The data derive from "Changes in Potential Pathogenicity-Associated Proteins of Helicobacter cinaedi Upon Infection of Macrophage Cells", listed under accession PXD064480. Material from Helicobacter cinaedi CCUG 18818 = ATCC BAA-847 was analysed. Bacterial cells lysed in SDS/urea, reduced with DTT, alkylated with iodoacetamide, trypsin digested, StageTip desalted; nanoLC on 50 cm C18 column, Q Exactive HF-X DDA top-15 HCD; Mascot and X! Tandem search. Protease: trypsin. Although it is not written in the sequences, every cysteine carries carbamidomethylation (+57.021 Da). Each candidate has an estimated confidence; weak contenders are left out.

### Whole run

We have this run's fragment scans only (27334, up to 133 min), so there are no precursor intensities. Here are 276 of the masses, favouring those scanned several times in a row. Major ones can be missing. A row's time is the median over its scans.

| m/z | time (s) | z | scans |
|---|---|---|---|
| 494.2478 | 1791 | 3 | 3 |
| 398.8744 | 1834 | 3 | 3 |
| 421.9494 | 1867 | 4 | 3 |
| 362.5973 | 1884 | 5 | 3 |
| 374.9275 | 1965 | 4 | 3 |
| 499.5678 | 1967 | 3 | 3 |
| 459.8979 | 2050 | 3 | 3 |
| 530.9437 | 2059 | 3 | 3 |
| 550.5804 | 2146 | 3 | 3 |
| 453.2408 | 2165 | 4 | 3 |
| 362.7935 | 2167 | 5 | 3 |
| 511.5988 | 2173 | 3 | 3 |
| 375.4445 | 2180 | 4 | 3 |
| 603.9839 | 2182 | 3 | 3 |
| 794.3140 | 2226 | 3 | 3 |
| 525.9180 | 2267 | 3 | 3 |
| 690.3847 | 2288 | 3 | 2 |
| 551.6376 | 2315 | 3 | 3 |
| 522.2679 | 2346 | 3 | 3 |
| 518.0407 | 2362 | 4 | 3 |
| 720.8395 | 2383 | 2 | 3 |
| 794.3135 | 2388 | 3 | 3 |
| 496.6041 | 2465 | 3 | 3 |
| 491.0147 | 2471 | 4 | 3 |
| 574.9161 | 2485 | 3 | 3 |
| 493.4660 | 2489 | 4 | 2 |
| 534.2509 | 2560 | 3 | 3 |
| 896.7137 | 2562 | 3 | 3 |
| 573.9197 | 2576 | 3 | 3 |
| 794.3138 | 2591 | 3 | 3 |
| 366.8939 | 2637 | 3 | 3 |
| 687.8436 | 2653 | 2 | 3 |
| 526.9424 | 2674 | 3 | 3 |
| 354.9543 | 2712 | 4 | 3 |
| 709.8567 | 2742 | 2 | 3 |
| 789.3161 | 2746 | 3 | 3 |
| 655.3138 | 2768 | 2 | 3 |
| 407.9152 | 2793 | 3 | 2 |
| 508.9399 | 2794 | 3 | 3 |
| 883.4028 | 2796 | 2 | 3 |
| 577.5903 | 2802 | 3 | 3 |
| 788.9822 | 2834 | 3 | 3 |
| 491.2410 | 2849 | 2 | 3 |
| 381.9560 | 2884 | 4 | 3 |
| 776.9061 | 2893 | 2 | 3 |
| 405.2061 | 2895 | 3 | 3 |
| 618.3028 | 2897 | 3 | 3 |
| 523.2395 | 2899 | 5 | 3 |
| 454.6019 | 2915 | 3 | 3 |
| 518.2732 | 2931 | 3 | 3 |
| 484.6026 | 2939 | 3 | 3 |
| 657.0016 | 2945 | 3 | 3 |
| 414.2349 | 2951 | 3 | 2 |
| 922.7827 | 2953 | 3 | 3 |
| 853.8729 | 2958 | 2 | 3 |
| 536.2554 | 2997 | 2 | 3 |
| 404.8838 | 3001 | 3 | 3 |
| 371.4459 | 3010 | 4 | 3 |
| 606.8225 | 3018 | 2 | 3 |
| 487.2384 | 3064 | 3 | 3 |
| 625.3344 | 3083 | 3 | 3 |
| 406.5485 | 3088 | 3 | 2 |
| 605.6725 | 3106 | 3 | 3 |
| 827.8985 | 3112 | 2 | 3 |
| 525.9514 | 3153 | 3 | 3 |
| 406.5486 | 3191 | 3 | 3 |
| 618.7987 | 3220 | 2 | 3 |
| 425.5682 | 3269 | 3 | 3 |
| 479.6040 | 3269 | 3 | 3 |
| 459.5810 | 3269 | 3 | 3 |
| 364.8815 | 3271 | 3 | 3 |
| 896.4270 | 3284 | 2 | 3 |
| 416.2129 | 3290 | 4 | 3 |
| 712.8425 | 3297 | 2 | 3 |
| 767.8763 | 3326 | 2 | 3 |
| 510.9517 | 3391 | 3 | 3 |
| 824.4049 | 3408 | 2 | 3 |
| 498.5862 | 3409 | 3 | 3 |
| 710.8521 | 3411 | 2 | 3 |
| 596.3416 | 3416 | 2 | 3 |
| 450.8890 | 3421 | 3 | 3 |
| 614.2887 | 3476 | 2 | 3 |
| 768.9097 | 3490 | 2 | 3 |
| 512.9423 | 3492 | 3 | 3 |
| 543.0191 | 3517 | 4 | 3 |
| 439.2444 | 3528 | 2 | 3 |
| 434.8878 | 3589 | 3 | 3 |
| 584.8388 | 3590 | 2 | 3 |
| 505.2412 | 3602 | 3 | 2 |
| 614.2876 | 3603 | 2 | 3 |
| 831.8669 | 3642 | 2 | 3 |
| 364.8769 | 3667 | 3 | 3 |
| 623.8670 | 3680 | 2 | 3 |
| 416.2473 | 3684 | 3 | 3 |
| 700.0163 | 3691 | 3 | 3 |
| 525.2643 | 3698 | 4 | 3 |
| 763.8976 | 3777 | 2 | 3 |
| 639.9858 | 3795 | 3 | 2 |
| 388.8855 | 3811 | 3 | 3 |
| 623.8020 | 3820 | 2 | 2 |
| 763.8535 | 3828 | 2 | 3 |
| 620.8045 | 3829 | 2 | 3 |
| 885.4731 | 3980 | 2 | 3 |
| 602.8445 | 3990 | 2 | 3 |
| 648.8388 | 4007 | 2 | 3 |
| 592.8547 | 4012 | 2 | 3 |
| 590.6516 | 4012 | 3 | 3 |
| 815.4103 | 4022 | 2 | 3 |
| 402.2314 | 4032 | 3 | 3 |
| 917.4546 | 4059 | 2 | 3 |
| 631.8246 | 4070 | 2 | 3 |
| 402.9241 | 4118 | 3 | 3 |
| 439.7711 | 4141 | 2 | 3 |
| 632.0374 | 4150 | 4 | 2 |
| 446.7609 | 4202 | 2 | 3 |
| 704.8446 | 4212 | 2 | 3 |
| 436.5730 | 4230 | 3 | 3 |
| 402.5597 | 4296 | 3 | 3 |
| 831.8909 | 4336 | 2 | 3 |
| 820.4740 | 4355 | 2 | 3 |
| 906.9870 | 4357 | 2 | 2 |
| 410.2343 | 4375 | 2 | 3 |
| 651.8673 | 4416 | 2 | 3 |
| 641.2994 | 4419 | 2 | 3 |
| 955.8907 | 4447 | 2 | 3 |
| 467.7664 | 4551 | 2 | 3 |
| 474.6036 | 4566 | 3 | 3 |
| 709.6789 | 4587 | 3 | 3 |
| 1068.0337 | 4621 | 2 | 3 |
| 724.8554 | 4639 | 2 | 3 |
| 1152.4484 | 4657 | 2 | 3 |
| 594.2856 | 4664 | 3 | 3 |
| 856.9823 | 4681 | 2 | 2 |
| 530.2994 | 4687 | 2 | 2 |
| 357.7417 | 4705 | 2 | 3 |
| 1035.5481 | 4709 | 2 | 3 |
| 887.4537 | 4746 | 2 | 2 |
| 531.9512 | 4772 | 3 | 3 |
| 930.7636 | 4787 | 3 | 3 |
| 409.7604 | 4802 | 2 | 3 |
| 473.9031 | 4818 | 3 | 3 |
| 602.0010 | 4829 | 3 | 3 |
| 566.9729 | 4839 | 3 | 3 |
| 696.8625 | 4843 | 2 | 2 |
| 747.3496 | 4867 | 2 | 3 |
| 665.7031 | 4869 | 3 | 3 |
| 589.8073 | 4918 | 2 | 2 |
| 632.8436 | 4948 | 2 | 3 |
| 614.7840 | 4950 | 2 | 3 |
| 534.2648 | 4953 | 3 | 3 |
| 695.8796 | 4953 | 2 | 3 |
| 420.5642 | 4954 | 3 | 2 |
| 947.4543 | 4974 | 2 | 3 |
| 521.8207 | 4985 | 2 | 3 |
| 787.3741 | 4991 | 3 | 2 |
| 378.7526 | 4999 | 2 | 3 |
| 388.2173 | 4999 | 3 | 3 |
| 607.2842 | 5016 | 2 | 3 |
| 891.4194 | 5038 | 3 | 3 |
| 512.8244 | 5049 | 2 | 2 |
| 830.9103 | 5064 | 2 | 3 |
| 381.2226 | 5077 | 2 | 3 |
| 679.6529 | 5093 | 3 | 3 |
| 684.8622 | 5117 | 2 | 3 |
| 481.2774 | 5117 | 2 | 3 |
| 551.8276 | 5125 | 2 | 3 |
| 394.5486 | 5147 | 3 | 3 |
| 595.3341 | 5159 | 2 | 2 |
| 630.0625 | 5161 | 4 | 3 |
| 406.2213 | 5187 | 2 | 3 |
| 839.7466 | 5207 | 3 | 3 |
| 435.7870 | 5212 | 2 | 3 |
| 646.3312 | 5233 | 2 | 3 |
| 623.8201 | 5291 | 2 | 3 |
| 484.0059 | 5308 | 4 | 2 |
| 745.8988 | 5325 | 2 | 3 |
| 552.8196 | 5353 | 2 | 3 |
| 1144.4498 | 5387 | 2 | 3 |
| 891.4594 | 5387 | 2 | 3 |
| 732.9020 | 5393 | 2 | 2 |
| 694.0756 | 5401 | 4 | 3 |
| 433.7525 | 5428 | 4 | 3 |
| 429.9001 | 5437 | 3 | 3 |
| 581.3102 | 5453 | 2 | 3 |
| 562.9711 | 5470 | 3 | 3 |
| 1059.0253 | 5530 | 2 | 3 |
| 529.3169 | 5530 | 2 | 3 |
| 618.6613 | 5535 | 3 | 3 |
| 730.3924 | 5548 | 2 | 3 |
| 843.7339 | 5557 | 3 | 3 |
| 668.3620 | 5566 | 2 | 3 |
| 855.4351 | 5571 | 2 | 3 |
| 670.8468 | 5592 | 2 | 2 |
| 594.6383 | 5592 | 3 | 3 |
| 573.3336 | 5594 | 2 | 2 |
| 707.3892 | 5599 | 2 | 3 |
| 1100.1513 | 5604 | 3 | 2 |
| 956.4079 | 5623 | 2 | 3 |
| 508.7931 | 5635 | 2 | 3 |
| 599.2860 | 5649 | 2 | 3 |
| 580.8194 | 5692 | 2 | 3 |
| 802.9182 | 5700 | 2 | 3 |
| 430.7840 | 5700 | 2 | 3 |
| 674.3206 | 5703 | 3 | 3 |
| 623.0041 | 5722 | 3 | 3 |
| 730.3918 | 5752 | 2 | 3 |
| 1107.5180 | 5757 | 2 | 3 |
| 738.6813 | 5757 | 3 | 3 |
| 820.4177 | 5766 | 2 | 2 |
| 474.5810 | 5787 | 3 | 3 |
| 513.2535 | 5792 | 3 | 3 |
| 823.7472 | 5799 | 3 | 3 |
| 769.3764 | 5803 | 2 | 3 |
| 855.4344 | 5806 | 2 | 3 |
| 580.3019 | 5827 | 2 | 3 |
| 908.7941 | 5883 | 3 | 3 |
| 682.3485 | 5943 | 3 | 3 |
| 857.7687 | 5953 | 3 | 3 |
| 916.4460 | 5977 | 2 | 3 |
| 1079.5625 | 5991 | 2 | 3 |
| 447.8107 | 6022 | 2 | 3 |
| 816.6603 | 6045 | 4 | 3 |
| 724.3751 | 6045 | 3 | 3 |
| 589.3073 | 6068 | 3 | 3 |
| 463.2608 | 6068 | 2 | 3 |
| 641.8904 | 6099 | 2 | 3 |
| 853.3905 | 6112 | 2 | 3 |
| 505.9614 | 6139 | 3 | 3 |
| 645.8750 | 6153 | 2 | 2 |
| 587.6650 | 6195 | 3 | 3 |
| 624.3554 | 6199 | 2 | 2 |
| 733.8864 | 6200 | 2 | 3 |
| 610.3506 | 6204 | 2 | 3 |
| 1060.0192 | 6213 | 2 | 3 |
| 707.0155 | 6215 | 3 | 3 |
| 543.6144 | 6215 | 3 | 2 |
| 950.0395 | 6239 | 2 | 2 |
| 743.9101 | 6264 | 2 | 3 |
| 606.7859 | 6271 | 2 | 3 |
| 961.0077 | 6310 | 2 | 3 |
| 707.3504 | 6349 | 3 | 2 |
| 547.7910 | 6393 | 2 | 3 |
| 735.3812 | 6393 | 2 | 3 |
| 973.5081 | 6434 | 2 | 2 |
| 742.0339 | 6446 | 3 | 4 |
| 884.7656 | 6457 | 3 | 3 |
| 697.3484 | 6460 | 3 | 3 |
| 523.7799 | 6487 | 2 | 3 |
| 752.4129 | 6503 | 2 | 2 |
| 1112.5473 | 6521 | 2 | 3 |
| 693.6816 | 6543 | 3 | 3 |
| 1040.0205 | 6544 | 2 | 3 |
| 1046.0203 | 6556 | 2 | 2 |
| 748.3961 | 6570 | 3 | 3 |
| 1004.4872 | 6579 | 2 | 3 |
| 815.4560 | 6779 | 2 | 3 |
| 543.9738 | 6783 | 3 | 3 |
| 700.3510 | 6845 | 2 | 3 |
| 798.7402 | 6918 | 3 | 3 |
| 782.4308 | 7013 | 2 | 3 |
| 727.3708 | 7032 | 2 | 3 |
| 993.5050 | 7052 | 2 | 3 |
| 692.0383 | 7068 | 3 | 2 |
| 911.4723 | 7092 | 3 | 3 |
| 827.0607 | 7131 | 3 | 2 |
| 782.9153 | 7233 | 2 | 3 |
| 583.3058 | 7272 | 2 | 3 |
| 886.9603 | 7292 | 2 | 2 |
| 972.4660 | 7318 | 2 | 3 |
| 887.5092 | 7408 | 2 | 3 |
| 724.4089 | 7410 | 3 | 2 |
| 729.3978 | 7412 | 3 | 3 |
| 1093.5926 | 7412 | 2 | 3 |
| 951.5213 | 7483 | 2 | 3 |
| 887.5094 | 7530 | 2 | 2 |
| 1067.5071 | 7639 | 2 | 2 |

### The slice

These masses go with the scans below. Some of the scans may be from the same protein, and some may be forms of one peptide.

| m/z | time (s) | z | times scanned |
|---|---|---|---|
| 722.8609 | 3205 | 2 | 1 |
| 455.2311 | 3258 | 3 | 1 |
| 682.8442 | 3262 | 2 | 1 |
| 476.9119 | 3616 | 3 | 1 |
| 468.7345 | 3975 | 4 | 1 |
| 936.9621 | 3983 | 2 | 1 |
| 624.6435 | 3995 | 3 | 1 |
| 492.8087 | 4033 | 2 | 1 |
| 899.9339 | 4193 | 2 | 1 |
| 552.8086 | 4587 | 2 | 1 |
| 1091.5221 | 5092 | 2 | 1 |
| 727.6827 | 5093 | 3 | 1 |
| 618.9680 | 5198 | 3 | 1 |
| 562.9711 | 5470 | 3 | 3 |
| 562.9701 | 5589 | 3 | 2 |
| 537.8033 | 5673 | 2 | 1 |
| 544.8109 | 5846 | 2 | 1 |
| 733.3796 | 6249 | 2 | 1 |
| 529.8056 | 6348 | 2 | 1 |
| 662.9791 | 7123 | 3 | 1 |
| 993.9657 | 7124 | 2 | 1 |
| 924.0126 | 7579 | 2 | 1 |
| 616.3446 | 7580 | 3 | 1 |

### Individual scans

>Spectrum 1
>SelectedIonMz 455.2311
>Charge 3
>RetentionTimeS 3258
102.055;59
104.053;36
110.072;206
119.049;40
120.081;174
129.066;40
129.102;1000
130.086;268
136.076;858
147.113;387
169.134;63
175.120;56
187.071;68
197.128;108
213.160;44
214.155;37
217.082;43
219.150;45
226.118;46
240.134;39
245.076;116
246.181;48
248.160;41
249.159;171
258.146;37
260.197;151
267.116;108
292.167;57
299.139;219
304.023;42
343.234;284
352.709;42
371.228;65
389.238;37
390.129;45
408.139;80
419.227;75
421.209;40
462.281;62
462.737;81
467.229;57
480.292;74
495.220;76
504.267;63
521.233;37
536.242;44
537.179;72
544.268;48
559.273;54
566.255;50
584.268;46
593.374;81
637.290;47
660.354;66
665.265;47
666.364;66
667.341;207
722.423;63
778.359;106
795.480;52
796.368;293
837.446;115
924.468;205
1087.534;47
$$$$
Candidate sequences:
1. IYYKEYDEIK [very high, 99%]
Peak labels: [(102.055, "Imm-E"), (129.102, "y1-H2O"), (130.086, "y1-NH3"), (136.076, "Imm-Y"), (147.113, "y1"), (217.082, "int(DE-CO)"), (240.134, "int(KE-H2O)"), (245.076, "int(DE)"), (249.159, "a2"), (258.146, "int(KE)"), (260.197, "y2"), (292.167, "int(YK)"), (371.228, "y3-H2O"), (389.238, "y3"), (390.129, "int(EYD-H2O)"), (408.139, "int(EYD)"), (421.209, "int(YKE)"), (462.737, "y7(2+)"), (504.267, "y4"), (537.179, "int(EYDE)"), (544.268, "y8(2+)"), (584.268, "int(YYKE)"), (778.359, "y6-H2O"), (796.368, "y6"), (924.468, "y7"), (1087.534, "y8")]

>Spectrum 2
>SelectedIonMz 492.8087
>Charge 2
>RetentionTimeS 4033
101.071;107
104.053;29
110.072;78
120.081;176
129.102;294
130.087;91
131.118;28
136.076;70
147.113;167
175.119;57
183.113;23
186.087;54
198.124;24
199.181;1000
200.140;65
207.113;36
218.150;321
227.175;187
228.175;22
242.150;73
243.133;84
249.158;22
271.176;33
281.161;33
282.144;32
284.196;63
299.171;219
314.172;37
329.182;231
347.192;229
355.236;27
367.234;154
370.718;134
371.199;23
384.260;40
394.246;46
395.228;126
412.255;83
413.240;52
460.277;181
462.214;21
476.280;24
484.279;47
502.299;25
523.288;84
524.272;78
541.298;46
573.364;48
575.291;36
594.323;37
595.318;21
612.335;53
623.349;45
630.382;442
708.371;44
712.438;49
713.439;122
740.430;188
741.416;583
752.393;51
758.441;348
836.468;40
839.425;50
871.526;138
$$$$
Candidate sequences:
1. IIQGLIEAK [very high, 99%]
Peak labels: [(101.071, "Imm-Q"), (129.102, "y1-H2O"), (130.087, "y1-NH3"), (147.113, "y1"), (186.087, "int(QG)"), (199.181, "a2"), (200.140, "y2-H2O"), (218.150, "y2"), (227.175, "b2"), (242.150, "int(IQ)"), (243.133, "int(IE)"), (284.196, "int(GLI)"), (299.171, "int(IQG)"), (314.172, "int(IEA)"), (329.182, "y3-H2O"), (347.192, "y3"), (355.236, "b3"), (370.718, "y7-H2O(2+)"), (384.260, "a4"), (394.246, "b4-H2O"), (395.228, "b4-NH3"), (412.255, "b4"), (413.240, "int(GLIE)"), (460.277, "y4"), (573.364, "y5"), (630.382, "y6"), (740.430, "y7-H2O"), (741.416, "y7-NH3"), (758.441, "y7"), (871.526, "y8")]
Likely co-fragmented peptide: FSEFSTLR, charge 2, m/z 493.75; its peaks: y1 175.119, y4 476.280, y5 623.349, y6 752.393, y7 839.425

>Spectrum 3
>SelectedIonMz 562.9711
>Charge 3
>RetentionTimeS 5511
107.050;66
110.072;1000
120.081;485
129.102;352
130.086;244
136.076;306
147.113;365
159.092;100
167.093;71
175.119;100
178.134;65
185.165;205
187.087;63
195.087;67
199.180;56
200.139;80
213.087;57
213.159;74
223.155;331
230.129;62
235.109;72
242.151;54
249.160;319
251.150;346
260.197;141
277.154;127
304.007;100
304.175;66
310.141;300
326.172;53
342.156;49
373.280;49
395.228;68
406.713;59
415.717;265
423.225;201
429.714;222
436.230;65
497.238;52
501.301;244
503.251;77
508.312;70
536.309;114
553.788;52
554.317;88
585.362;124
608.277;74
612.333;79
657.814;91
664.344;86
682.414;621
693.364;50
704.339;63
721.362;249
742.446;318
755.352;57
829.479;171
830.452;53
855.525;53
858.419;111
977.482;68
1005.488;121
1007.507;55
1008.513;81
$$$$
Candidate sequences:
1. HLANLDGHFPPDLLK [very high, 99%]
Peak labels: [(110.072, "Imm-H"), (120.081, "Imm-F"), (129.102, "y1-H2O"), (130.086, "y1-NH3"), (147.113, "y1"), (167.093, "int(GH-CO)"), (195.087, "int(GH)"), (213.087, "int(PD)"), (223.155, "a2"), (251.150, "b2"), (260.197, "y2"), (304.175, "b3-H2O"), (310.141, "int(PPD)"), (326.172, "int(PDL)"), (342.156, "int(GHF)"), (373.280, "y3"), (423.225, "int(PPDL)"), (429.714, "b8(2+)"), (436.230, "b4"), (503.251, "b9(2+)"), (536.309, "int(PPDLL)"), (585.362, "y5"), (657.814, "b12(2+)"), (664.344, "b6"), (682.414, "y6"), (693.364, "a7"), (704.339, "b7-NH3"), (721.362, "b7"), (829.479, "y7"), (858.419, "b8"), (1005.488, "b9")]

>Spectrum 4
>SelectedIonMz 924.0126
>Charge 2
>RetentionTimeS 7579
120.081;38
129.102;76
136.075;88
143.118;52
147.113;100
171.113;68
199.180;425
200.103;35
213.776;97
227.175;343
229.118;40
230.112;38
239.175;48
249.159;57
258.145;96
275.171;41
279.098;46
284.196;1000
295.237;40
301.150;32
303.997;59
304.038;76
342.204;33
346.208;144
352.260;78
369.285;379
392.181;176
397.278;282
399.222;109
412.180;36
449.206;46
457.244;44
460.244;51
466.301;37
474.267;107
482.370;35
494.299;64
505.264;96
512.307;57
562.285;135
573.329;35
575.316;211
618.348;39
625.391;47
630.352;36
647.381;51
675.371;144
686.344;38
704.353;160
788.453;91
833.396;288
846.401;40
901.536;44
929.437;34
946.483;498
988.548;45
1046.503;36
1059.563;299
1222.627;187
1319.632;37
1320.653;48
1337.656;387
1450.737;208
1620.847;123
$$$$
Candidate sequences:
1. ILGLIDYIIEETQAQK [very high, 99%]
Peak labels: [(129.102, "y1-H2O"), (136.075, "Imm-Y"), (143.118, "int(LG-CO)"), (147.113, "y1"), (171.113, "int(LG)"), (199.180, "a2"), (200.103, "int(QA)"), (227.175, "b2"), (229.118, "int(ID)"), (230.112, "int(TQ)"), (258.145, "y2-NH3"), (275.171, "y2"), (279.098, "int(DY)"), (284.196, "b3"), (301.150, "int(TQA)"), (342.204, "int(LID)"), (346.208, "y3"), (369.285, "a4"), (392.181, "int(IDY)"), (397.278, "b4"), (399.222, "int(GLID)"), (457.244, "y4-NH3"), (474.267, "y4"), (505.264, "int(LIDY)"), (575.316, "y5"), (625.391, "b6"), (686.344, "y6-H2O"), (704.353, "y6"), (788.453, "b7"), (833.396, "y7"), (901.536, "b8"), (946.483, "y8"), (1059.563, "y9"), (1222.627, "y10"), (1319.632, "y11-H2O"), (1337.656, "y11"), (1450.737, "y12"), (1620.847, "y14")]

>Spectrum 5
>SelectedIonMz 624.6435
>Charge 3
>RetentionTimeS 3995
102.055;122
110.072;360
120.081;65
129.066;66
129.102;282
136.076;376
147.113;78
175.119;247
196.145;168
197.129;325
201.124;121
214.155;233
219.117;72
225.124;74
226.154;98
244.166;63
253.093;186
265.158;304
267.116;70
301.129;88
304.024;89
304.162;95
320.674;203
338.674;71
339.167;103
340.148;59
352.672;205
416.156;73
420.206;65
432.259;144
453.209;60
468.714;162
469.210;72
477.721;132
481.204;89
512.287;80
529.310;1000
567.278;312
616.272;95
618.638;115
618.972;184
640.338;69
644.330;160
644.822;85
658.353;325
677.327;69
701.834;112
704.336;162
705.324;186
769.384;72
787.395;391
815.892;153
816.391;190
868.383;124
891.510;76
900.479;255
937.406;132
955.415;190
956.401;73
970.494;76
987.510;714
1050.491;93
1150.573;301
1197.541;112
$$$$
Candidate sequences:
1. QLDIDHYSLEEPKER [very high, 99%]
Peak labels: [(102.055, "Imm-E"), (110.072, "Imm-H"), (136.076, "Imm-Y"), (175.119, "y1"), (201.124, "int(SL)"), (214.155, "a2"), (225.124, "b2-NH3"), (226.154, "int(PK)"), (253.093, "int(DH)"), (265.158, "y4(2+)"), (301.129, "int(HY)"), (304.162, "y2"), (320.674, "y5-H2O(2+)"), (339.167, "b3-H2O"), (340.148, "b3-NH3"), (352.672, "b6-H2O(2+)"), (416.156, "int(DHY)"), (432.259, "y3"), (477.721, "b8-H2O(2+)"), (481.204, "int(DIDH)"), (512.287, "y4-NH3"), (529.310, "y4"), (567.278, "b5-H2O"), (618.638, "p-H2O(3+)"), (618.972, "p-NH3(3+)"), (640.338, "y5-H2O"), (658.353, "y5"), (701.834, "y11(2+)"), (704.336, "b6-H2O"), (705.324, "b6-NH3"), (769.384, "y6-H2O"), (787.395, "y6"), (815.892, "y13(2+)"), (816.391, "y13(2+) iso1"), (868.383, "b7-NH3"), (900.479, "y7"), (955.415, "b8-NH3"), (970.494, "y8-NH3"), (987.510, "y8"), (1150.573, "y9"), (1197.541, "b10-NH3")]

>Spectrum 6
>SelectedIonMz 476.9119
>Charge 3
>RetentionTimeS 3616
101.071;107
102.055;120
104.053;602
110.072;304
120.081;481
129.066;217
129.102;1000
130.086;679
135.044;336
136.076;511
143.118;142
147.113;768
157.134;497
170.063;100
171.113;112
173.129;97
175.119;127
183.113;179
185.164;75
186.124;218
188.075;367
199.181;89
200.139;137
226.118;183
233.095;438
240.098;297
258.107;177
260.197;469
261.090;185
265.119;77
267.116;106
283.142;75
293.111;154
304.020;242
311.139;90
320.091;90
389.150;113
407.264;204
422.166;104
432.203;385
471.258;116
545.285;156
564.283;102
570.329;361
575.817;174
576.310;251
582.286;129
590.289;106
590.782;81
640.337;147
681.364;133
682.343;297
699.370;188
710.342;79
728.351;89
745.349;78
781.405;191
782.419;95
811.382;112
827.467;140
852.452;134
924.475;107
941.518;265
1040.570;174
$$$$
Candidate sequences:
1. MEQVNKEYFLK [very high, 99%]
Peak labels: [(101.071, "Imm-Q"), (102.055, "Imm-E"), (104.053, "Imm-M"), (120.081, "Imm-F"), (129.102, "y1-H2O"), (130.086, "y1-NH3"), (136.076, "Imm-Y"), (147.113, "y1"), (233.095, "a2"), (240.098, "int(EQ-H2O)"), (258.107, "int(EQ)"), (260.197, "y2"), (261.090, "b2"), (265.119, "int(EY-CO)"), (283.142, "int(YF-CO)"), (293.111, "int(EY)"), (311.139, "int(YF)"), (389.150, "b3"), (407.264, "y3"), (471.258, "y7(2+)"), (570.329, "y4"), (575.817, "y9-H2O(2+)"), (576.310, "y9-NH3(2+)"), (640.337, "y10-H2O(2+)"), (681.364, "y5-H2O"), (682.343, "y5-NH3"), (699.370, "y5"), (827.467, "y6"), (924.475, "y7-NH3"), (941.518, "y7"), (1040.570, "y8")]

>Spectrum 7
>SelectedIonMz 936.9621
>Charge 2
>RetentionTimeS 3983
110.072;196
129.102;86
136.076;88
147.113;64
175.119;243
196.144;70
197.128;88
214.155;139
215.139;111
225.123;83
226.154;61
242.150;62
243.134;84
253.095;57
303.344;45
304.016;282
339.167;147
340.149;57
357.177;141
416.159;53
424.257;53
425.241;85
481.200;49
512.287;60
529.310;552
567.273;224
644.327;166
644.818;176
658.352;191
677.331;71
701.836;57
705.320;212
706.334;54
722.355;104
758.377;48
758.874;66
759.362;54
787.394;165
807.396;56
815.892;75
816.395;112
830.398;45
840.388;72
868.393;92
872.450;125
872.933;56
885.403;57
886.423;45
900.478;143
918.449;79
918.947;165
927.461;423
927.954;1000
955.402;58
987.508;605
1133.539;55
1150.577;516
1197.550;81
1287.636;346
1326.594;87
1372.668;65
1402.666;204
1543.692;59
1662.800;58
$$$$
Candidate sequences:
1. QLDIDHYSLEEPKER at M+1 [very high, 99%]
Peak labels: [(110.072, "Imm-H"), (136.076, "Imm-Y"), (175.119, "y1"), (214.155, "a2"), (215.139, "int(LE-CO)"), (225.123, "b2-NH3"), (226.154, "int(PK)"), (242.150, "b2"), (243.134, "int(LE)"), (253.095, "int(DH)"), (339.167, "b3-H2O"), (340.149, "b3-NH3"), (357.177, "b3"), (416.159, "int(DHY)"), (512.287, "y4-NH3"), (529.310, "y4"), (567.273, "b5-H2O"), (644.327, "y10(2+)"), (658.352, "y5"), (701.836, "y11(2+)"), (705.320, "b6-NH3"), (722.355, "b6"), (758.377, "y12(2+)"), (758.874, "y12(2+) iso1"), (787.394, "y6"), (815.892, "y13(2+)"), (816.395, "y13(2+) iso1"), (868.393, "b7-NH3"), (885.403, "b7"), (900.478, "y7"), (927.461, "p-H2O(2+)"), (927.954, "p-NH3(2+)"), (987.508, "y8"), (1133.539, "y9-NH3"), (1150.577, "y9"), (1197.550, "b10-NH3"), (1287.636, "y10"), (1326.594, "b11-NH3"), (1402.666, "y11")]

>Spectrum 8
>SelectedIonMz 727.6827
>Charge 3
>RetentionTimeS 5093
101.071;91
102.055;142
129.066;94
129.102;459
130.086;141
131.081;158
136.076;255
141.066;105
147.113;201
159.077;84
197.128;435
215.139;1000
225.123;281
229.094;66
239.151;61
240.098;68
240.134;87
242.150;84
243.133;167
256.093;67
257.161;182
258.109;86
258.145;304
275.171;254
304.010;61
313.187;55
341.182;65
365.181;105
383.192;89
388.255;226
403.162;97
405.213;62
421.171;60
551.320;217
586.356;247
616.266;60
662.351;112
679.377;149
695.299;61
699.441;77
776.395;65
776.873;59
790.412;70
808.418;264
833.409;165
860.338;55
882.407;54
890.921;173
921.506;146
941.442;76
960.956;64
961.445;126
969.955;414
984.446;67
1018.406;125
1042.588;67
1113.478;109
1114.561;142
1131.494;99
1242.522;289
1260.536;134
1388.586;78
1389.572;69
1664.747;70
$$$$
Candidate sequences:
1. ELGTDNTRDEEIEQYLQK [very high, 99%]
Peak labels: [(101.071, "Imm-Q"), (102.055, "a1"), (129.102, "y1-H2O"), (130.086, "y1-NH3"), (131.081, "int(GT-CO)"), (136.076, "Imm-Y"), (141.066, "int(GT-H2O)"), (147.113, "y1"), (159.077, "int(GT)"), (215.139, "a2"), (225.123, "b2-H2O"), (240.098, "int(EQ-H2O)"), (242.150, "int(LQ)"), (243.133, "b2"), (257.161, "y2-H2O"), (258.109, "int(EQ)"), (258.145, "y2-NH3"), (275.171, "y2"), (383.192, "b4-H2O"), (388.255, "y3"), (403.162, "int(EQY-H2O)"), (405.213, "int(QYL)"), (421.171, "int(EQY)"), (551.320, "y4"), (662.351, "y5-NH3"), (679.377, "y5"), (790.412, "y6-H2O"), (808.418, "y6"), (833.409, "y13(2+)"), (882.407, "y14-NH3(2+)"), (890.921, "y14(2+)"), (921.506, "y7"), (941.442, "y15(2+)"), (960.956, "y16-H2O(2+)"), (961.445, "y16-NH3(2+)"), (969.955, "y16(2+)"), (984.446, "b9-H2O"), (1113.478, "b10-H2O"), (1131.494, "b10"), (1242.522, "b11-H2O"), (1260.536, "b11")]

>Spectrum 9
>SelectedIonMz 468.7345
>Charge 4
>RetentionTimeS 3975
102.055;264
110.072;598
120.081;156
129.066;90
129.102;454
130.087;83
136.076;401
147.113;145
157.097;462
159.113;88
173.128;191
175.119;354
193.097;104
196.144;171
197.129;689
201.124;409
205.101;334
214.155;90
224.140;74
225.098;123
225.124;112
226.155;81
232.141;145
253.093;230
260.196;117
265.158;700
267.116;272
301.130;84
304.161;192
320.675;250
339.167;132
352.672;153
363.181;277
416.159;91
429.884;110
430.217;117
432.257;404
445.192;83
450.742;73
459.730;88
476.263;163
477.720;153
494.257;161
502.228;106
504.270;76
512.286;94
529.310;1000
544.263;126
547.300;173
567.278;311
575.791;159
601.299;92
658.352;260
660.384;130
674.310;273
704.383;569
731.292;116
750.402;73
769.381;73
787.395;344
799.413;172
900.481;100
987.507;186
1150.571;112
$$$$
The same neutral mass as scan 5, in a different charge state and at about the same time. The peaks in common include that scan's y3, y4, y4(2+), y5, y6, y7, y8 and y9.
Candidate sequences:
1. QLDIDHYSLEEPKER [very high, 99%]
Peak labels: [(102.055, "Imm-E"), (110.072, "Imm-H"), (136.076, "Imm-Y"), (173.128, "int(SL-CO)"), (175.119, "y1"), (201.124, "int(SL)"), (214.155, "a2"), (224.140, "b2-H2O"), (225.098, "int(DH-CO)"), (225.124, "b2-NH3"), (226.155, "int(PK)"), (253.093, "int(DH)"), (265.158, "y4(2+)"), (301.130, "int(HY)"), (304.161, "y2"), (320.675, "y5-H2O(2+)"), (339.167, "b3-H2O"), (352.672, "b6-H2O(2+)"), (416.159, "int(DHY)"), (429.884, "y10(3+)"), (430.217, "y10(3+) iso1"), (432.257, "y3"), (450.742, "y7(2+)"), (477.720, "b8-H2O(2+)"), (494.257, "y8(2+)"), (512.286, "y4-NH3"), (529.310, "y4"), (544.263, "y13(3+)"), (567.278, "b5-H2O"), (575.791, "y9(2+)"), (658.352, "y5"), (769.381, "y6-H2O"), (787.395, "y6"), (900.481, "y7"), (987.507, "y8"), (1150.571, "y9")]

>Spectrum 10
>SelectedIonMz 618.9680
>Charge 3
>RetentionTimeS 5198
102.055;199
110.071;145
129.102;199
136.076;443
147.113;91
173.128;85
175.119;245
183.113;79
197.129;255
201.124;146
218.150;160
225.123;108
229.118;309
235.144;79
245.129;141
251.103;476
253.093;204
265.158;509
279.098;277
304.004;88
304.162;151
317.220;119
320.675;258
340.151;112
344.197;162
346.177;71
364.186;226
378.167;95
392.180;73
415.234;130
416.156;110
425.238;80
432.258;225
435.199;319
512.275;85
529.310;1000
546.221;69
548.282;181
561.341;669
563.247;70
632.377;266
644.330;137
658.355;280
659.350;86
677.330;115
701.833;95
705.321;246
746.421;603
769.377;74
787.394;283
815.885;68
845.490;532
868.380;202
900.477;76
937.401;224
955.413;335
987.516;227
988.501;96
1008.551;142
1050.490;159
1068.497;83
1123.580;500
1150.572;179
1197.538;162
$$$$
Relative to scan 5, this peptide measures about 17.03 Da lighter. The peaks in common include that scan's y4(2+), y5, y6, y7, y8, y9, y11(2+) and y13(2+).
Candidate sequences:
1. (-17.03)-QLDIDHYSLEEPKER [very high, 99%]
Peak labels: [(102.055, "Imm-E"), (110.071, "Imm-H"), (136.076, "Imm-Y"), (173.128, "int(SL-CO)"), (175.119, "y1"), (183.113, "int(SL-H2O)"), (197.129, "a2"), (201.124, "int(SL)"), (225.123, "b2"), (229.118, "int(LD)"), (251.103, "int(YS)"), (253.093, "int(DH)"), (265.158, "y4(2+)"), (304.162, "y2"), (320.675, "y5-H2O(2+)"), (340.151, "b3"), (346.177, "int(YSL-H2O)"), (364.186, "int(YSL)"), (415.234, "y3-NH3"), (416.156, "int(DHY)"), (432.258, "y3"), (529.310, "y4"), (658.355, "y5"), (677.330, "a6"), (701.833, "y11(2+)"), (705.321, "b6"), (769.377, "y6-H2O"), (787.394, "y6"), (815.885, "y13(2+)"), (868.380, "b7"), (900.477, "y7"), (937.401, "b8-H2O"), (955.413, "b8"), (987.516, "y8"), (1050.490, "b9-H2O"), (1068.497, "b9"), (1150.572, "y9"), (1197.538, "b10")]

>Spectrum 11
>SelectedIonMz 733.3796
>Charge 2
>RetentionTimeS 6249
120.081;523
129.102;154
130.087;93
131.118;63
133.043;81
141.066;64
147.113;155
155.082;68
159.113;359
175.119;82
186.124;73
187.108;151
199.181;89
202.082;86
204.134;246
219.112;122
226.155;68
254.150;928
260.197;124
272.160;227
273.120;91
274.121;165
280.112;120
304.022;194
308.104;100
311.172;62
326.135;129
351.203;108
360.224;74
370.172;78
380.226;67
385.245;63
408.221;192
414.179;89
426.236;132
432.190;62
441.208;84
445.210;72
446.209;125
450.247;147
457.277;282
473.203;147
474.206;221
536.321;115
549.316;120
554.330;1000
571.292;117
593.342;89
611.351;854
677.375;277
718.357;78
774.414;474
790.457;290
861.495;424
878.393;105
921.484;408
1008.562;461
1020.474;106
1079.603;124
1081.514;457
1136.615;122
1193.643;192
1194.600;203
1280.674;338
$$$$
Candidate sequences:
1. GTILCFYGPPGVGK [very high, 99%]
Peak labels: [(120.081, "Imm-F"), (129.102, "y1-H2O"), (130.087, "y1-NH3"), (133.043, "Imm-C(cam)"), (141.066, "b2-H2O"), (147.113, "y1"), (155.082, "int(GP)"), (186.124, "y2-H2O"), (187.108, "y2-NH3"), (204.134, "y2"), (254.150, "b3-H2O"), (272.160, "b3"), (274.121, "int(LC)"), (280.112, "int(CF-CO)"), (308.104, "int(CF)"), (311.172, "int(PGVG)"), (351.203, "int(PPGV)"), (360.224, "y4"), (385.245, "b4"), (408.221, "int(PPGVG)"), (457.277, "y5"), (554.330, "y6"), (611.351, "y7"), (774.414, "y8"), (921.484, "y9"), (1081.514, "y10"), (1194.600, "y11")]
Likely co-fragmented peptide: SVSGGAFAIQVGAFR, charge 2, m/z 733.89; its peaks: y1 175.119, y4 450.247, y5 549.316, y6 677.375, y7 790.457, y8 861.495, y9 1008.562, y10 1079.603, y11 1136.615, y12 1193.643, y13 1280.674

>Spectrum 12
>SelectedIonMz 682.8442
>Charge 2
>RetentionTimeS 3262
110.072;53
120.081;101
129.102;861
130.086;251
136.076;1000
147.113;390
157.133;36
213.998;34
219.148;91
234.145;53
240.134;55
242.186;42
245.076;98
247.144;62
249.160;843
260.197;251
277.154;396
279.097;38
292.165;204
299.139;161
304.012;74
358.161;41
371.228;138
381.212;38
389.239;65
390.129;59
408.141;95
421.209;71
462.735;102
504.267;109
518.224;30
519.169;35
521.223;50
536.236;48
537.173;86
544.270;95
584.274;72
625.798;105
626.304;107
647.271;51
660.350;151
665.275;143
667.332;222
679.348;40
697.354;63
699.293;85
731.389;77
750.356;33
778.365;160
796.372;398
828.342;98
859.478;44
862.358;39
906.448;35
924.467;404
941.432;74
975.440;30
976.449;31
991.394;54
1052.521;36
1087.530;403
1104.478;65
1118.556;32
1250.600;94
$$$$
Candidate sequences:
1. IYYKEYDEIK at M+1 [very high, 99%]
Peak labels: [(129.102, "y1-H2O"), (130.086, "y1-NH3"), (136.076, "Imm-Y"), (147.113, "y1"), (242.186, "y2-H2O"), (245.076, "int(DE)"), (249.160, "a2"), (260.197, "y2"), (277.154, "b2"), (279.097, "int(YD)"), (292.165, "int(YK)"), (358.161, "int(DEI)"), (371.228, "y3-H2O"), (389.239, "y3"), (390.129, "int(EYD-H2O)"), (408.141, "int(EYD)"), (421.209, "int(YKE)"), (462.735, "y7(2+)"), (504.267, "y4"), (521.223, "int(YDEI)"), (536.236, "int(KEYD)"), (544.270, "y8(2+)"), (584.274, "int(YYKE)"), (625.798, "y9(2+)"), (626.304, "y9(2+) iso1"), (667.332, "y5"), (679.348, "b5-H2O"), (697.354, "b5"), (778.365, "y6-H2O"), (796.372, "y6"), (906.448, "y7-H2O"), (924.467, "y7"), (975.440, "b7"), (976.449, "b7 iso1"), (1087.530, "y8"), (1104.478, "b8"), (1250.600, "y9")]

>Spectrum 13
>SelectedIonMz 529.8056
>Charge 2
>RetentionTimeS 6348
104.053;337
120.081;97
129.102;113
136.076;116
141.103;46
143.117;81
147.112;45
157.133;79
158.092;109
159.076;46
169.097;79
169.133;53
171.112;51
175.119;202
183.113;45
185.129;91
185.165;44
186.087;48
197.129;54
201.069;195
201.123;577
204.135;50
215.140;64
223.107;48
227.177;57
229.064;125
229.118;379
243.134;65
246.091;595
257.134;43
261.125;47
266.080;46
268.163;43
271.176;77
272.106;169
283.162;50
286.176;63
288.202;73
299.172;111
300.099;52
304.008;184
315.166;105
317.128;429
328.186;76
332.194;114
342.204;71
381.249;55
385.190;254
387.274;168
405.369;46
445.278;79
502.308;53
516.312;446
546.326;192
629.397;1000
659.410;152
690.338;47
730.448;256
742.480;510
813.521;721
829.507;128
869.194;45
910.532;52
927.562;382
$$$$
Candidate sequences:
1. MNALLEVLR [very high, 99%]
Peak labels: [(104.053, "Imm-M"), (157.133, "int(AL-CO)"), (158.092, "y1-NH3"), (175.119, "y1"), (185.129, "int(AL)"), (186.087, "int(NA)"), (201.123, "int(EV-CO)"), (215.140, "int(LE-CO)"), (227.177, "int(LL)"), (229.064, "b2-NH3"), (229.118, "int(EV)"), (243.134, "int(LE)"), (246.091, "b2"), (271.176, "y2-NH3"), (288.202, "y2"), (299.172, "int(NAL)"), (300.099, "b3-NH3"), (317.128, "b3"), (342.204, "int(LEV)"), (387.274, "y3"), (516.312, "y4"), (629.397, "y5"), (742.480, "y6"), (813.521, "y7"), (910.532, "y8-NH3"), (927.562, "y8")]

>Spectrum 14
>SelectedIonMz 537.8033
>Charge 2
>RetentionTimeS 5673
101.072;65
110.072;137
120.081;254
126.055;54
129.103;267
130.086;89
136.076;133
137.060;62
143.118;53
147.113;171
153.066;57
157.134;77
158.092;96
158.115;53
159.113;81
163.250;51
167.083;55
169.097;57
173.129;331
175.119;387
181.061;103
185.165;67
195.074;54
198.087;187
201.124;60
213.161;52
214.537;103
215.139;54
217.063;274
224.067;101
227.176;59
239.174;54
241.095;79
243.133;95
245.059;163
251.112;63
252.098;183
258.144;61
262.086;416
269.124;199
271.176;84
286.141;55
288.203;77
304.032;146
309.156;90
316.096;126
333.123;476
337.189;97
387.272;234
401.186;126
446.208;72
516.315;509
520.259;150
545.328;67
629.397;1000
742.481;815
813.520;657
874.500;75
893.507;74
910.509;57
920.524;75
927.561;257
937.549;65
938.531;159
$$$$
Compared with scan 13, the neutral mass is about 16.00 Da heavier. Shared peaks include scan 13's y1, y2, y3, y4, y5, y6, y7 and y8. Moved by the same mass: scan 13's b2 to 262.086, b3 to 333.123.
Candidate sequences:
1. M(+15.99)NALLEVLR [very high, 99%]
Peak labels: [(158.092, "y1-NH3"), (175.119, "y1"), (185.165, "int(VL-CO)"), (198.087, "b2-CH4SO"), (213.161, "int(VL)"), (215.139, "int(LE-CO)"), (227.176, "int(LL)"), (243.133, "int(LE)"), (245.059, "b2-NH3"), (262.086, "b2"), (269.124, "b3-CH4SO"), (271.176, "y2-NH3"), (288.203, "y2"), (316.096, "b3-NH3"), (333.123, "b3"), (387.272, "y3"), (446.208, "b4"), (516.315, "y4"), (629.397, "y5"), (742.481, "y6"), (813.520, "y7"), (927.561, "y8")]

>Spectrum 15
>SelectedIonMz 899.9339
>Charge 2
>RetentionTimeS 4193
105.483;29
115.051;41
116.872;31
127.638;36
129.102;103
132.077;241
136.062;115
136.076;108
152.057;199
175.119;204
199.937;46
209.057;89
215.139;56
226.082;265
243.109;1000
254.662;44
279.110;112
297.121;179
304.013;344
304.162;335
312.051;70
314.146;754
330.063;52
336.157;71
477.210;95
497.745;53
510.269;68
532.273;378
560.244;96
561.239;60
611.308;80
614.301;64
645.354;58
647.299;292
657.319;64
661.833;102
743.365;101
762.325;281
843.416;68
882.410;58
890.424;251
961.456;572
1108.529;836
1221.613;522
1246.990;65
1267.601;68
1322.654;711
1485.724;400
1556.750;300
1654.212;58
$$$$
Candidate sequences:
1. NQAYTLFAKDDVEER [very high, 99%]
Peak labels: [(136.076, "Imm-Y"), (175.119, "y1"), (215.139, "int(TL)"), (226.082, "b2-NH3"), (243.109, "b2"), (297.121, "b3-NH3"), (304.162, "y2"), (314.146, "b3"), (336.157, "int(AYT)"), (477.210, "b4"), (510.269, "b9-H2O(2+)"), (532.273, "y4"), (560.244, "b5-H2O"), (611.308, "y10(2+)"), (647.299, "y5"), (661.833, "y11(2+)"), (743.365, "y12(2+)"), (762.325, "y6"), (890.424, "y7"), (961.456, "y8"), (1108.529, "y9"), (1221.613, "y10"), (1267.601, "b11"), (1322.654, "y11"), (1485.724, "y12"), (1556.750, "y13")]

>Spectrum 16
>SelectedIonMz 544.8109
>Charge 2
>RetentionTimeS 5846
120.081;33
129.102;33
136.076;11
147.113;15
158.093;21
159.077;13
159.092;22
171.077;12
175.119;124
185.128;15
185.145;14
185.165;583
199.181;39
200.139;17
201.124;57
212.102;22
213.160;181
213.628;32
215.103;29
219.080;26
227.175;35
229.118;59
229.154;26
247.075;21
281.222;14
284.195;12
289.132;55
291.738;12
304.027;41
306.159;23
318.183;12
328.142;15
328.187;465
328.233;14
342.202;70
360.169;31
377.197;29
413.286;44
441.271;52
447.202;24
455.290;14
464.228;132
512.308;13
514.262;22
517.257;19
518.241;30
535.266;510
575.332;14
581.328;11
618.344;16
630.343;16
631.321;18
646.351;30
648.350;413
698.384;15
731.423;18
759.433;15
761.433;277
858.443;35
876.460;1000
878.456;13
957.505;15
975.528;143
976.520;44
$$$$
Candidate sequences:
1. IVDLIASAMR [very high, 99%]
Peak labels: [(158.093, "y1-NH3"), (159.077, "int(AS)"), (175.119, "y1"), (185.128, "int(IA)"), (185.165, "a2"), (199.181, "int(LI-CO)"), (201.124, "int(DL-CO)"), (213.160, "b2"), (215.103, "int(VD)"), (227.175, "int(LI)"), (229.118, "int(DL)"), (289.132, "y2-NH3"), (306.159, "y2"), (328.187, "b3"), (342.202, "int(DLI)"), (360.169, "y3-NH3"), (377.197, "y3"), (441.271, "b4"), (447.202, "y4-NH3"), (464.228, "y4"), (517.257, "y5-H2O"), (518.241, "y5-NH3"), (535.266, "y5"), (630.343, "y6-H2O"), (631.321, "y6-NH3"), (648.350, "y6"), (761.433, "y7"), (858.443, "y8-H2O"), (876.460, "y8"), (975.528, "y9")]

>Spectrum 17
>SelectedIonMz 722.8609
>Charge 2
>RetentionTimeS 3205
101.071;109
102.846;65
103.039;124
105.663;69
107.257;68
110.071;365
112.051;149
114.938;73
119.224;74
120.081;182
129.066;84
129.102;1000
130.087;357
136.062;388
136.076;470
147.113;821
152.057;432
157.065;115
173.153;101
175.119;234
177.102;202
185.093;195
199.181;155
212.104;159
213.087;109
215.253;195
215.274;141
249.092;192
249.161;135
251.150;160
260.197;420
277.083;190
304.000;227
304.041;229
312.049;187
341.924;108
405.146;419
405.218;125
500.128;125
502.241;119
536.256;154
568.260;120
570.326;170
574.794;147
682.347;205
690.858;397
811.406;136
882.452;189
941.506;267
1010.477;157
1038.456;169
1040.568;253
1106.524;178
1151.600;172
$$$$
Against scan 6, the neutral mass is about 15.99 Da heavier. The peaks in common include that scan's y1, y2, y4, y7 and y8. Shifted by that mass: that scan's b2 to 277.083, b3 to 405.146.
Candidate sequences:
1. M(+15.99)EQVNKEYFLK [very high, 99%]
Peak labels: [(101.071, "Imm-Q"), (120.081, "Imm-F"), (129.102, "y1-H2O"), (130.087, "y1-NH3"), (136.076, "Imm-Y"), (147.113, "y1"), (213.087, "b2-CH4SO"), (249.092, "a2"), (260.197, "y2"), (277.083, "b2"), (405.146, "b3"), (570.326, "y4"), (682.347, "y5-NH3"), (690.858, "p-CH4SO(2+)"), (941.506, "y7"), (1038.456, "b8"), (1040.568, "y8"), (1151.600, "y9-NH3")]

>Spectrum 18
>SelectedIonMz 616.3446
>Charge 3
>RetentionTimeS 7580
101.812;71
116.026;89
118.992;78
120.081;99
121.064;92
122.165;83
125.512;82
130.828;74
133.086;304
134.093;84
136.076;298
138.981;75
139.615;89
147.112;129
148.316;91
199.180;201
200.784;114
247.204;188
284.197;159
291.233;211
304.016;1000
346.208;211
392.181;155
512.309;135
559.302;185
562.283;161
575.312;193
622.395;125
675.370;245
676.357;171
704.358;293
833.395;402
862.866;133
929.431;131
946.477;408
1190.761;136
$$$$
The same neutral mass as scan 4, in a different charge state and at about the same time. Shared peaks include that scan's b3, y1, y3, y5, y6, y7 and y8.
Candidate sequences:
1. ILGLIDYIIEETQAQK [high, 90%]
Peak labels: [(136.076, "Imm-Y"), (147.112, "y1"), (199.180, "a2"), (284.197, "b3"), (346.208, "y3"), (392.181, "int(IDY)"), (575.312, "y5"), (704.358, "y6"), (833.395, "y7"), (946.477, "y8")]

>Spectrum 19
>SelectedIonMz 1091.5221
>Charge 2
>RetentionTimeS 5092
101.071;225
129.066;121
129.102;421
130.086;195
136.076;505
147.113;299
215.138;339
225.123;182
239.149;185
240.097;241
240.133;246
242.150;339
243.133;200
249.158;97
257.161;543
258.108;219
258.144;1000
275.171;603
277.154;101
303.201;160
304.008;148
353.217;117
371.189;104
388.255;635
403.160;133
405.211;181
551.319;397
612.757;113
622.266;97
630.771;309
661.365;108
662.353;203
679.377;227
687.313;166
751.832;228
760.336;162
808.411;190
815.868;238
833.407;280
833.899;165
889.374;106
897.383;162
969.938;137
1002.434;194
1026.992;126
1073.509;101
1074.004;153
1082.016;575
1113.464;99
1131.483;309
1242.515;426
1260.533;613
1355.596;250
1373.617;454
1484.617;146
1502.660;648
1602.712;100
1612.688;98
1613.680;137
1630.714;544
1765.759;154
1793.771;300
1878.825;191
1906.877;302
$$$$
Candidate sequences:
1. ELGTDNTRDEEIEQYLQK at M+1 [very high, 99%]
Peak labels: [(101.071, "Imm-Q"), (129.102, "y1-H2O"), (130.086, "y1-NH3"), (136.076, "Imm-Y"), (147.113, "y1"), (215.138, "a2"), (225.123, "b2-H2O"), (240.097, "int(EQ-H2O)"), (242.150, "int(LQ)"), (243.133, "b2"), (249.158, "int(YL-CO)"), (257.161, "y2-H2O"), (258.108, "int(EQ)"), (258.144, "y2-NH3"), (275.171, "y2"), (277.154, "int(YL)"), (388.255, "y3"), (405.211, "int(QYL)"), (551.319, "y4"), (622.266, "b11-NH3(2+)"), (630.771, "b11(2+)"), (662.353, "y5-NH3"), (679.377, "y5"), (687.313, "b12(2+)"), (751.832, "b13(2+)"), (808.411, "y6"), (815.868, "b14(2+)"), (833.407, "y13(2+)"), (897.383, "b15(2+)"), (1002.434, "b9"), (1082.016, "p-H2O(2+)"), (1113.464, "b10-H2O"), (1131.483, "b10"), (1242.515, "b11-H2O"), (1260.533, "b11"), (1355.596, "b12-H2O"), (1373.617, "b12"), (1502.660, "b13"), (1612.688, "b14-H2O"), (1613.680, "b14-NH3"), (1630.714, "b14"), (1793.771, "b15"), (1906.877, "b16")]

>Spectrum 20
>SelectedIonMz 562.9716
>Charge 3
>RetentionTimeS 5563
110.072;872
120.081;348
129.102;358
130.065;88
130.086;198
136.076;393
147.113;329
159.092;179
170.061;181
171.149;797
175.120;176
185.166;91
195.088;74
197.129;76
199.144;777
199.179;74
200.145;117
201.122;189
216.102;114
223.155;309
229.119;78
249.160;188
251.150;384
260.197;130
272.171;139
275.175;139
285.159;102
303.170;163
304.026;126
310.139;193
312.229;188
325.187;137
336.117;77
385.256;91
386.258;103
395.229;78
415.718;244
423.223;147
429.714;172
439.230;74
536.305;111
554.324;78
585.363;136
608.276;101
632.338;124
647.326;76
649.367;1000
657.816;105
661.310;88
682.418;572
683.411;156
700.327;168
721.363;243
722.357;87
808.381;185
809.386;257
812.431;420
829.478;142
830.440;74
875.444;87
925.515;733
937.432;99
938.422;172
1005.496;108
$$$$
Same precursor as scan 3. The peaks in common include scan 3's b8(2+), b9, b12(2+), y1, y2, y5, y6 and y7.
Candidate sequences:
1. HLANLDGHFPPDLLK [very high, 99%]
Peak labels: [(110.072, "Imm-H"), (120.081, "Imm-F"), (129.102, "y1-H2O"), (130.086, "y1-NH3"), (147.113, "y1"), (223.155, "a2"), (251.150, "b2"), (260.197, "y2"), (310.139, "int(PPD)"), (423.223, "int(PPDL)"), (429.714, "b8(2+)"), (536.305, "int(PPDLL)"), (585.363, "y5"), (647.326, "b6-NH3"), (657.816, "b12(2+)"), (682.418, "y6"), (721.363, "b7"), (829.478, "y7"), (1005.496, "b9")]

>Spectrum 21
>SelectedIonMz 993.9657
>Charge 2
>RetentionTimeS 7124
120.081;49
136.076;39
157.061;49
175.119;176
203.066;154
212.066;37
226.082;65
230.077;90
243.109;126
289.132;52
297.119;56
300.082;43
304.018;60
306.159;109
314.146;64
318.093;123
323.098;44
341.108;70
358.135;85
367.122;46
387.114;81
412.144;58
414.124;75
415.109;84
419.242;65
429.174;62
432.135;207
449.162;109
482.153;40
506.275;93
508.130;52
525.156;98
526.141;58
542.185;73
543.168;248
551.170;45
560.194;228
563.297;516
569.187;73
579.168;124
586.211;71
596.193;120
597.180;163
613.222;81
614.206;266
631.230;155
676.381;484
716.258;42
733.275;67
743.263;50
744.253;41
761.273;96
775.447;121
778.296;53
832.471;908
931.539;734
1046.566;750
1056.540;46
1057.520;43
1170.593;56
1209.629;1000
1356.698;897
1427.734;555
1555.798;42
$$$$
Candidate sequences:
1. SDDNQAFYDVGVIGSIMR [very high, 99%]
Peak labels: [(120.081, "Imm-F"), (136.076, "Imm-Y"), (175.119, "y1"), (203.066, "b2"), (230.077, "int(DN)"), (243.109, "int(NQ)"), (289.132, "y2-NH3"), (300.082, "b3-H2O"), (306.159, "y2"), (314.146, "int(NQA)"), (318.093, "b3"), (358.135, "int(DNQ)"), (414.124, "b4-H2O"), (415.109, "b4-NH3"), (419.242, "y3"), (429.174, "int(DNQA)"), (432.135, "b4"), (506.275, "y4"), (542.185, "b5-H2O"), (543.168, "b5-NH3"), (560.194, "b5"), (563.297, "y5"), (613.222, "b6-H2O"), (614.206, "b6-NH3"), (631.230, "b6"), (676.381, "y6"), (761.273, "b7-NH3"), (775.447, "y7"), (778.296, "b7"), (832.471, "y8"), (931.539, "y9"), (1046.566, "y10"), (1209.629, "y11"), (1356.698, "y12"), (1427.734, "y13"), (1555.798, "y14")]

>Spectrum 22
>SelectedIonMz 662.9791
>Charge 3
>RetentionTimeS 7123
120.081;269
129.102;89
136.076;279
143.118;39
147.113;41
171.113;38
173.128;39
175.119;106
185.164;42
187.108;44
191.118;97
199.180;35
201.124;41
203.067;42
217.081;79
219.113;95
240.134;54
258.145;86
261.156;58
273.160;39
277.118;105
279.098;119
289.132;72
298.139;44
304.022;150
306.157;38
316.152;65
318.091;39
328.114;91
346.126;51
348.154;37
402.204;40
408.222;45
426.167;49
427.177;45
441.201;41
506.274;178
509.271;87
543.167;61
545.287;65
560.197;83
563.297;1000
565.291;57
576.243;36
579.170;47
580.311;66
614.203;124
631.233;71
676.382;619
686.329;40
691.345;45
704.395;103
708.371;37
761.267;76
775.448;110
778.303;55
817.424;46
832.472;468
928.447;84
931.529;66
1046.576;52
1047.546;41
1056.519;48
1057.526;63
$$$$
The same neutral mass as scan 21, in a different charge state and at about the same time. Shared peaks include that scan's y2, y4, y5, y6, y7, y8, y9 and y10.
Candidate sequences:
1. SDDNQAFYDVGVIGSIMR [very high, 99%]
Peak labels: [(120.081, "Imm-F"), (136.076, "Imm-Y"), (143.118, "int(IG-CO)"), (171.113, "int(IG)"), (175.119, "y1"), (191.118, "int(AF-CO)"), (203.067, "b2"), (219.113, "int(AF)"), (240.134, "int(IGS-H2O)"), (258.145, "int(IGS)"), (279.098, "int(YD)"), (289.132, "y2-NH3"), (306.157, "y2"), (318.091, "b3"), (408.222, "y8-NH3(2+)"), (426.167, "int(FYD)"), (506.274, "y4"), (543.167, "b5-NH3"), (545.287, "y5-H2O"), (560.197, "b5"), (563.297, "y5"), (614.203, "b6-NH3"), (631.233, "b6"), (676.382, "y6"), (761.267, "b7-NH3"), (775.448, "y7"), (778.303, "b7"), (832.472, "y8"), (931.529, "y9"), (1046.576, "y10")]
Likely co-fragmented peptide: LSSDMGLIIGAGYQATFGGK, charge 3, m/z 662.67; its peaks: y1 147.113, b2 201.124, y3 261.156, y5 509.271, y6 580.311, y7 708.371, y9 928.447, y11 1056.519

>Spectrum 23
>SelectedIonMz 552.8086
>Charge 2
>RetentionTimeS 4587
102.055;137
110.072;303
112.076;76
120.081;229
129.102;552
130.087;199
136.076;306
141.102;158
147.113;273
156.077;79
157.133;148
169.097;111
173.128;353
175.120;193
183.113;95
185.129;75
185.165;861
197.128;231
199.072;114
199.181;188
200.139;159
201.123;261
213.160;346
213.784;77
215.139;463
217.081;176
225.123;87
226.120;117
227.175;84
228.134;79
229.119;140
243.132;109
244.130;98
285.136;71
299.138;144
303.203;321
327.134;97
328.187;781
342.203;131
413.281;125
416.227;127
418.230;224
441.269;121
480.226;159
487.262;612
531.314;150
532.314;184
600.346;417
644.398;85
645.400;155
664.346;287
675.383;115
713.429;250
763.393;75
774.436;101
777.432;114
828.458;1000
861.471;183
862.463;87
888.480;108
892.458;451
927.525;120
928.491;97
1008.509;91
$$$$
Relative to scan 16, this peptide measures about 16.00 Da heavier. The peaks in common include that scan's b2, b3, b4 and y1. Shifted by that mass: that scan's y4 to 480.226, y6 to 664.346, y7 to 777.432, y8 to 892.458.
Candidate sequences:
1. IVDLIASAM(+15.99)R [very high, 99%]
Peak labels: [(175.120, "y1"), (185.165, "a2"), (213.160, "b2"), (328.187, "b3"), (342.203, "int(DLI)"), (416.227, "y4-CH4SO"), (441.269, "b4"), (480.226, "y4"), (487.262, "y9-H2O(2+)"), (600.346, "y6-CH4SO"), (664.346, "y6"), (713.429, "y7-CH4SO"), (777.432, "y7"), (828.458, "y8-CH4SO"), (892.458, "y8"), (927.525, "y9-CH4SO")]

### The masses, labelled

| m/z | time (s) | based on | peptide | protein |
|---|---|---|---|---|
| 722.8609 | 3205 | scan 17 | M(+15.99)EQVNKEYFLK | lon |
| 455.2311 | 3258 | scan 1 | IYYKEYDEIK | lon |
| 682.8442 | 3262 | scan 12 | IYYKEYDEIK at M+1 | lon |
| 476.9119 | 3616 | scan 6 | MEQVNKEYFLK | lon |
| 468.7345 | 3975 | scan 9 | QLDIDHYSLEEPKER | lon |
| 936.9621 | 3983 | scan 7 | QLDIDHYSLEEPKER at M+1 | lon |
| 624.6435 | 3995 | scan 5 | QLDIDHYSLEEPKER | lon |
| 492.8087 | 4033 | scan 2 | IIQGLIEAK | lon |
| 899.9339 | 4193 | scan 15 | NQAYTLFAKDDVEER | lon |
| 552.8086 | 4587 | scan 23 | IVDLIASAM(+15.99)R | lon |
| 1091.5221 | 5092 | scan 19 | ELGTDNTRDEEIEQYLQK at M+1 | lon |
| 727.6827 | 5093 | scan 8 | ELGTDNTRDEEIEQYLQK | lon |
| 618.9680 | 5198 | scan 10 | (-17.03)-QLDIDHYSLEEPKER | lon |
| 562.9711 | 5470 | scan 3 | HLANLDGHFPPDLLK | lon |
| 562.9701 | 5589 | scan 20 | HLANLDGHFPPDLLK | lon |
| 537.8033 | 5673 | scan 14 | M(+15.99)NALLEVLR | lon |
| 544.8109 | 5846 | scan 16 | IVDLIASAMR | lon |
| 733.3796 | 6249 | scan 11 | GTILCFYGPPGVGK | lon |
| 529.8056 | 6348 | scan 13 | MNALLEVLR | lon |
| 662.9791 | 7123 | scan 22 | SDDNQAFYDVGVIGSIMR | lon |
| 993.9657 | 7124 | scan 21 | SDDNQAFYDVGVIGSIMR | lon |
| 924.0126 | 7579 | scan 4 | ILGLIDYIIEETQAQK | lon |
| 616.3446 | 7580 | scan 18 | ILGLIDYIIEETQAQK | lon |

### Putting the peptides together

- Scans 1, 2, 3, 4, 5, 6, 7, 8, 9, 10, 11, 12, 13, 14, 15, 16, 17, 18, 19, 20, 21, 22 and 23: 12 peptides of Lon protease (lon, A0AAI8ML68). These scans cover residues 58-75, 114-132, 137-151, 162-171, 175-205, 218-228, 237-254, 318-332, 367-380 and 424-432 of its 802 residues.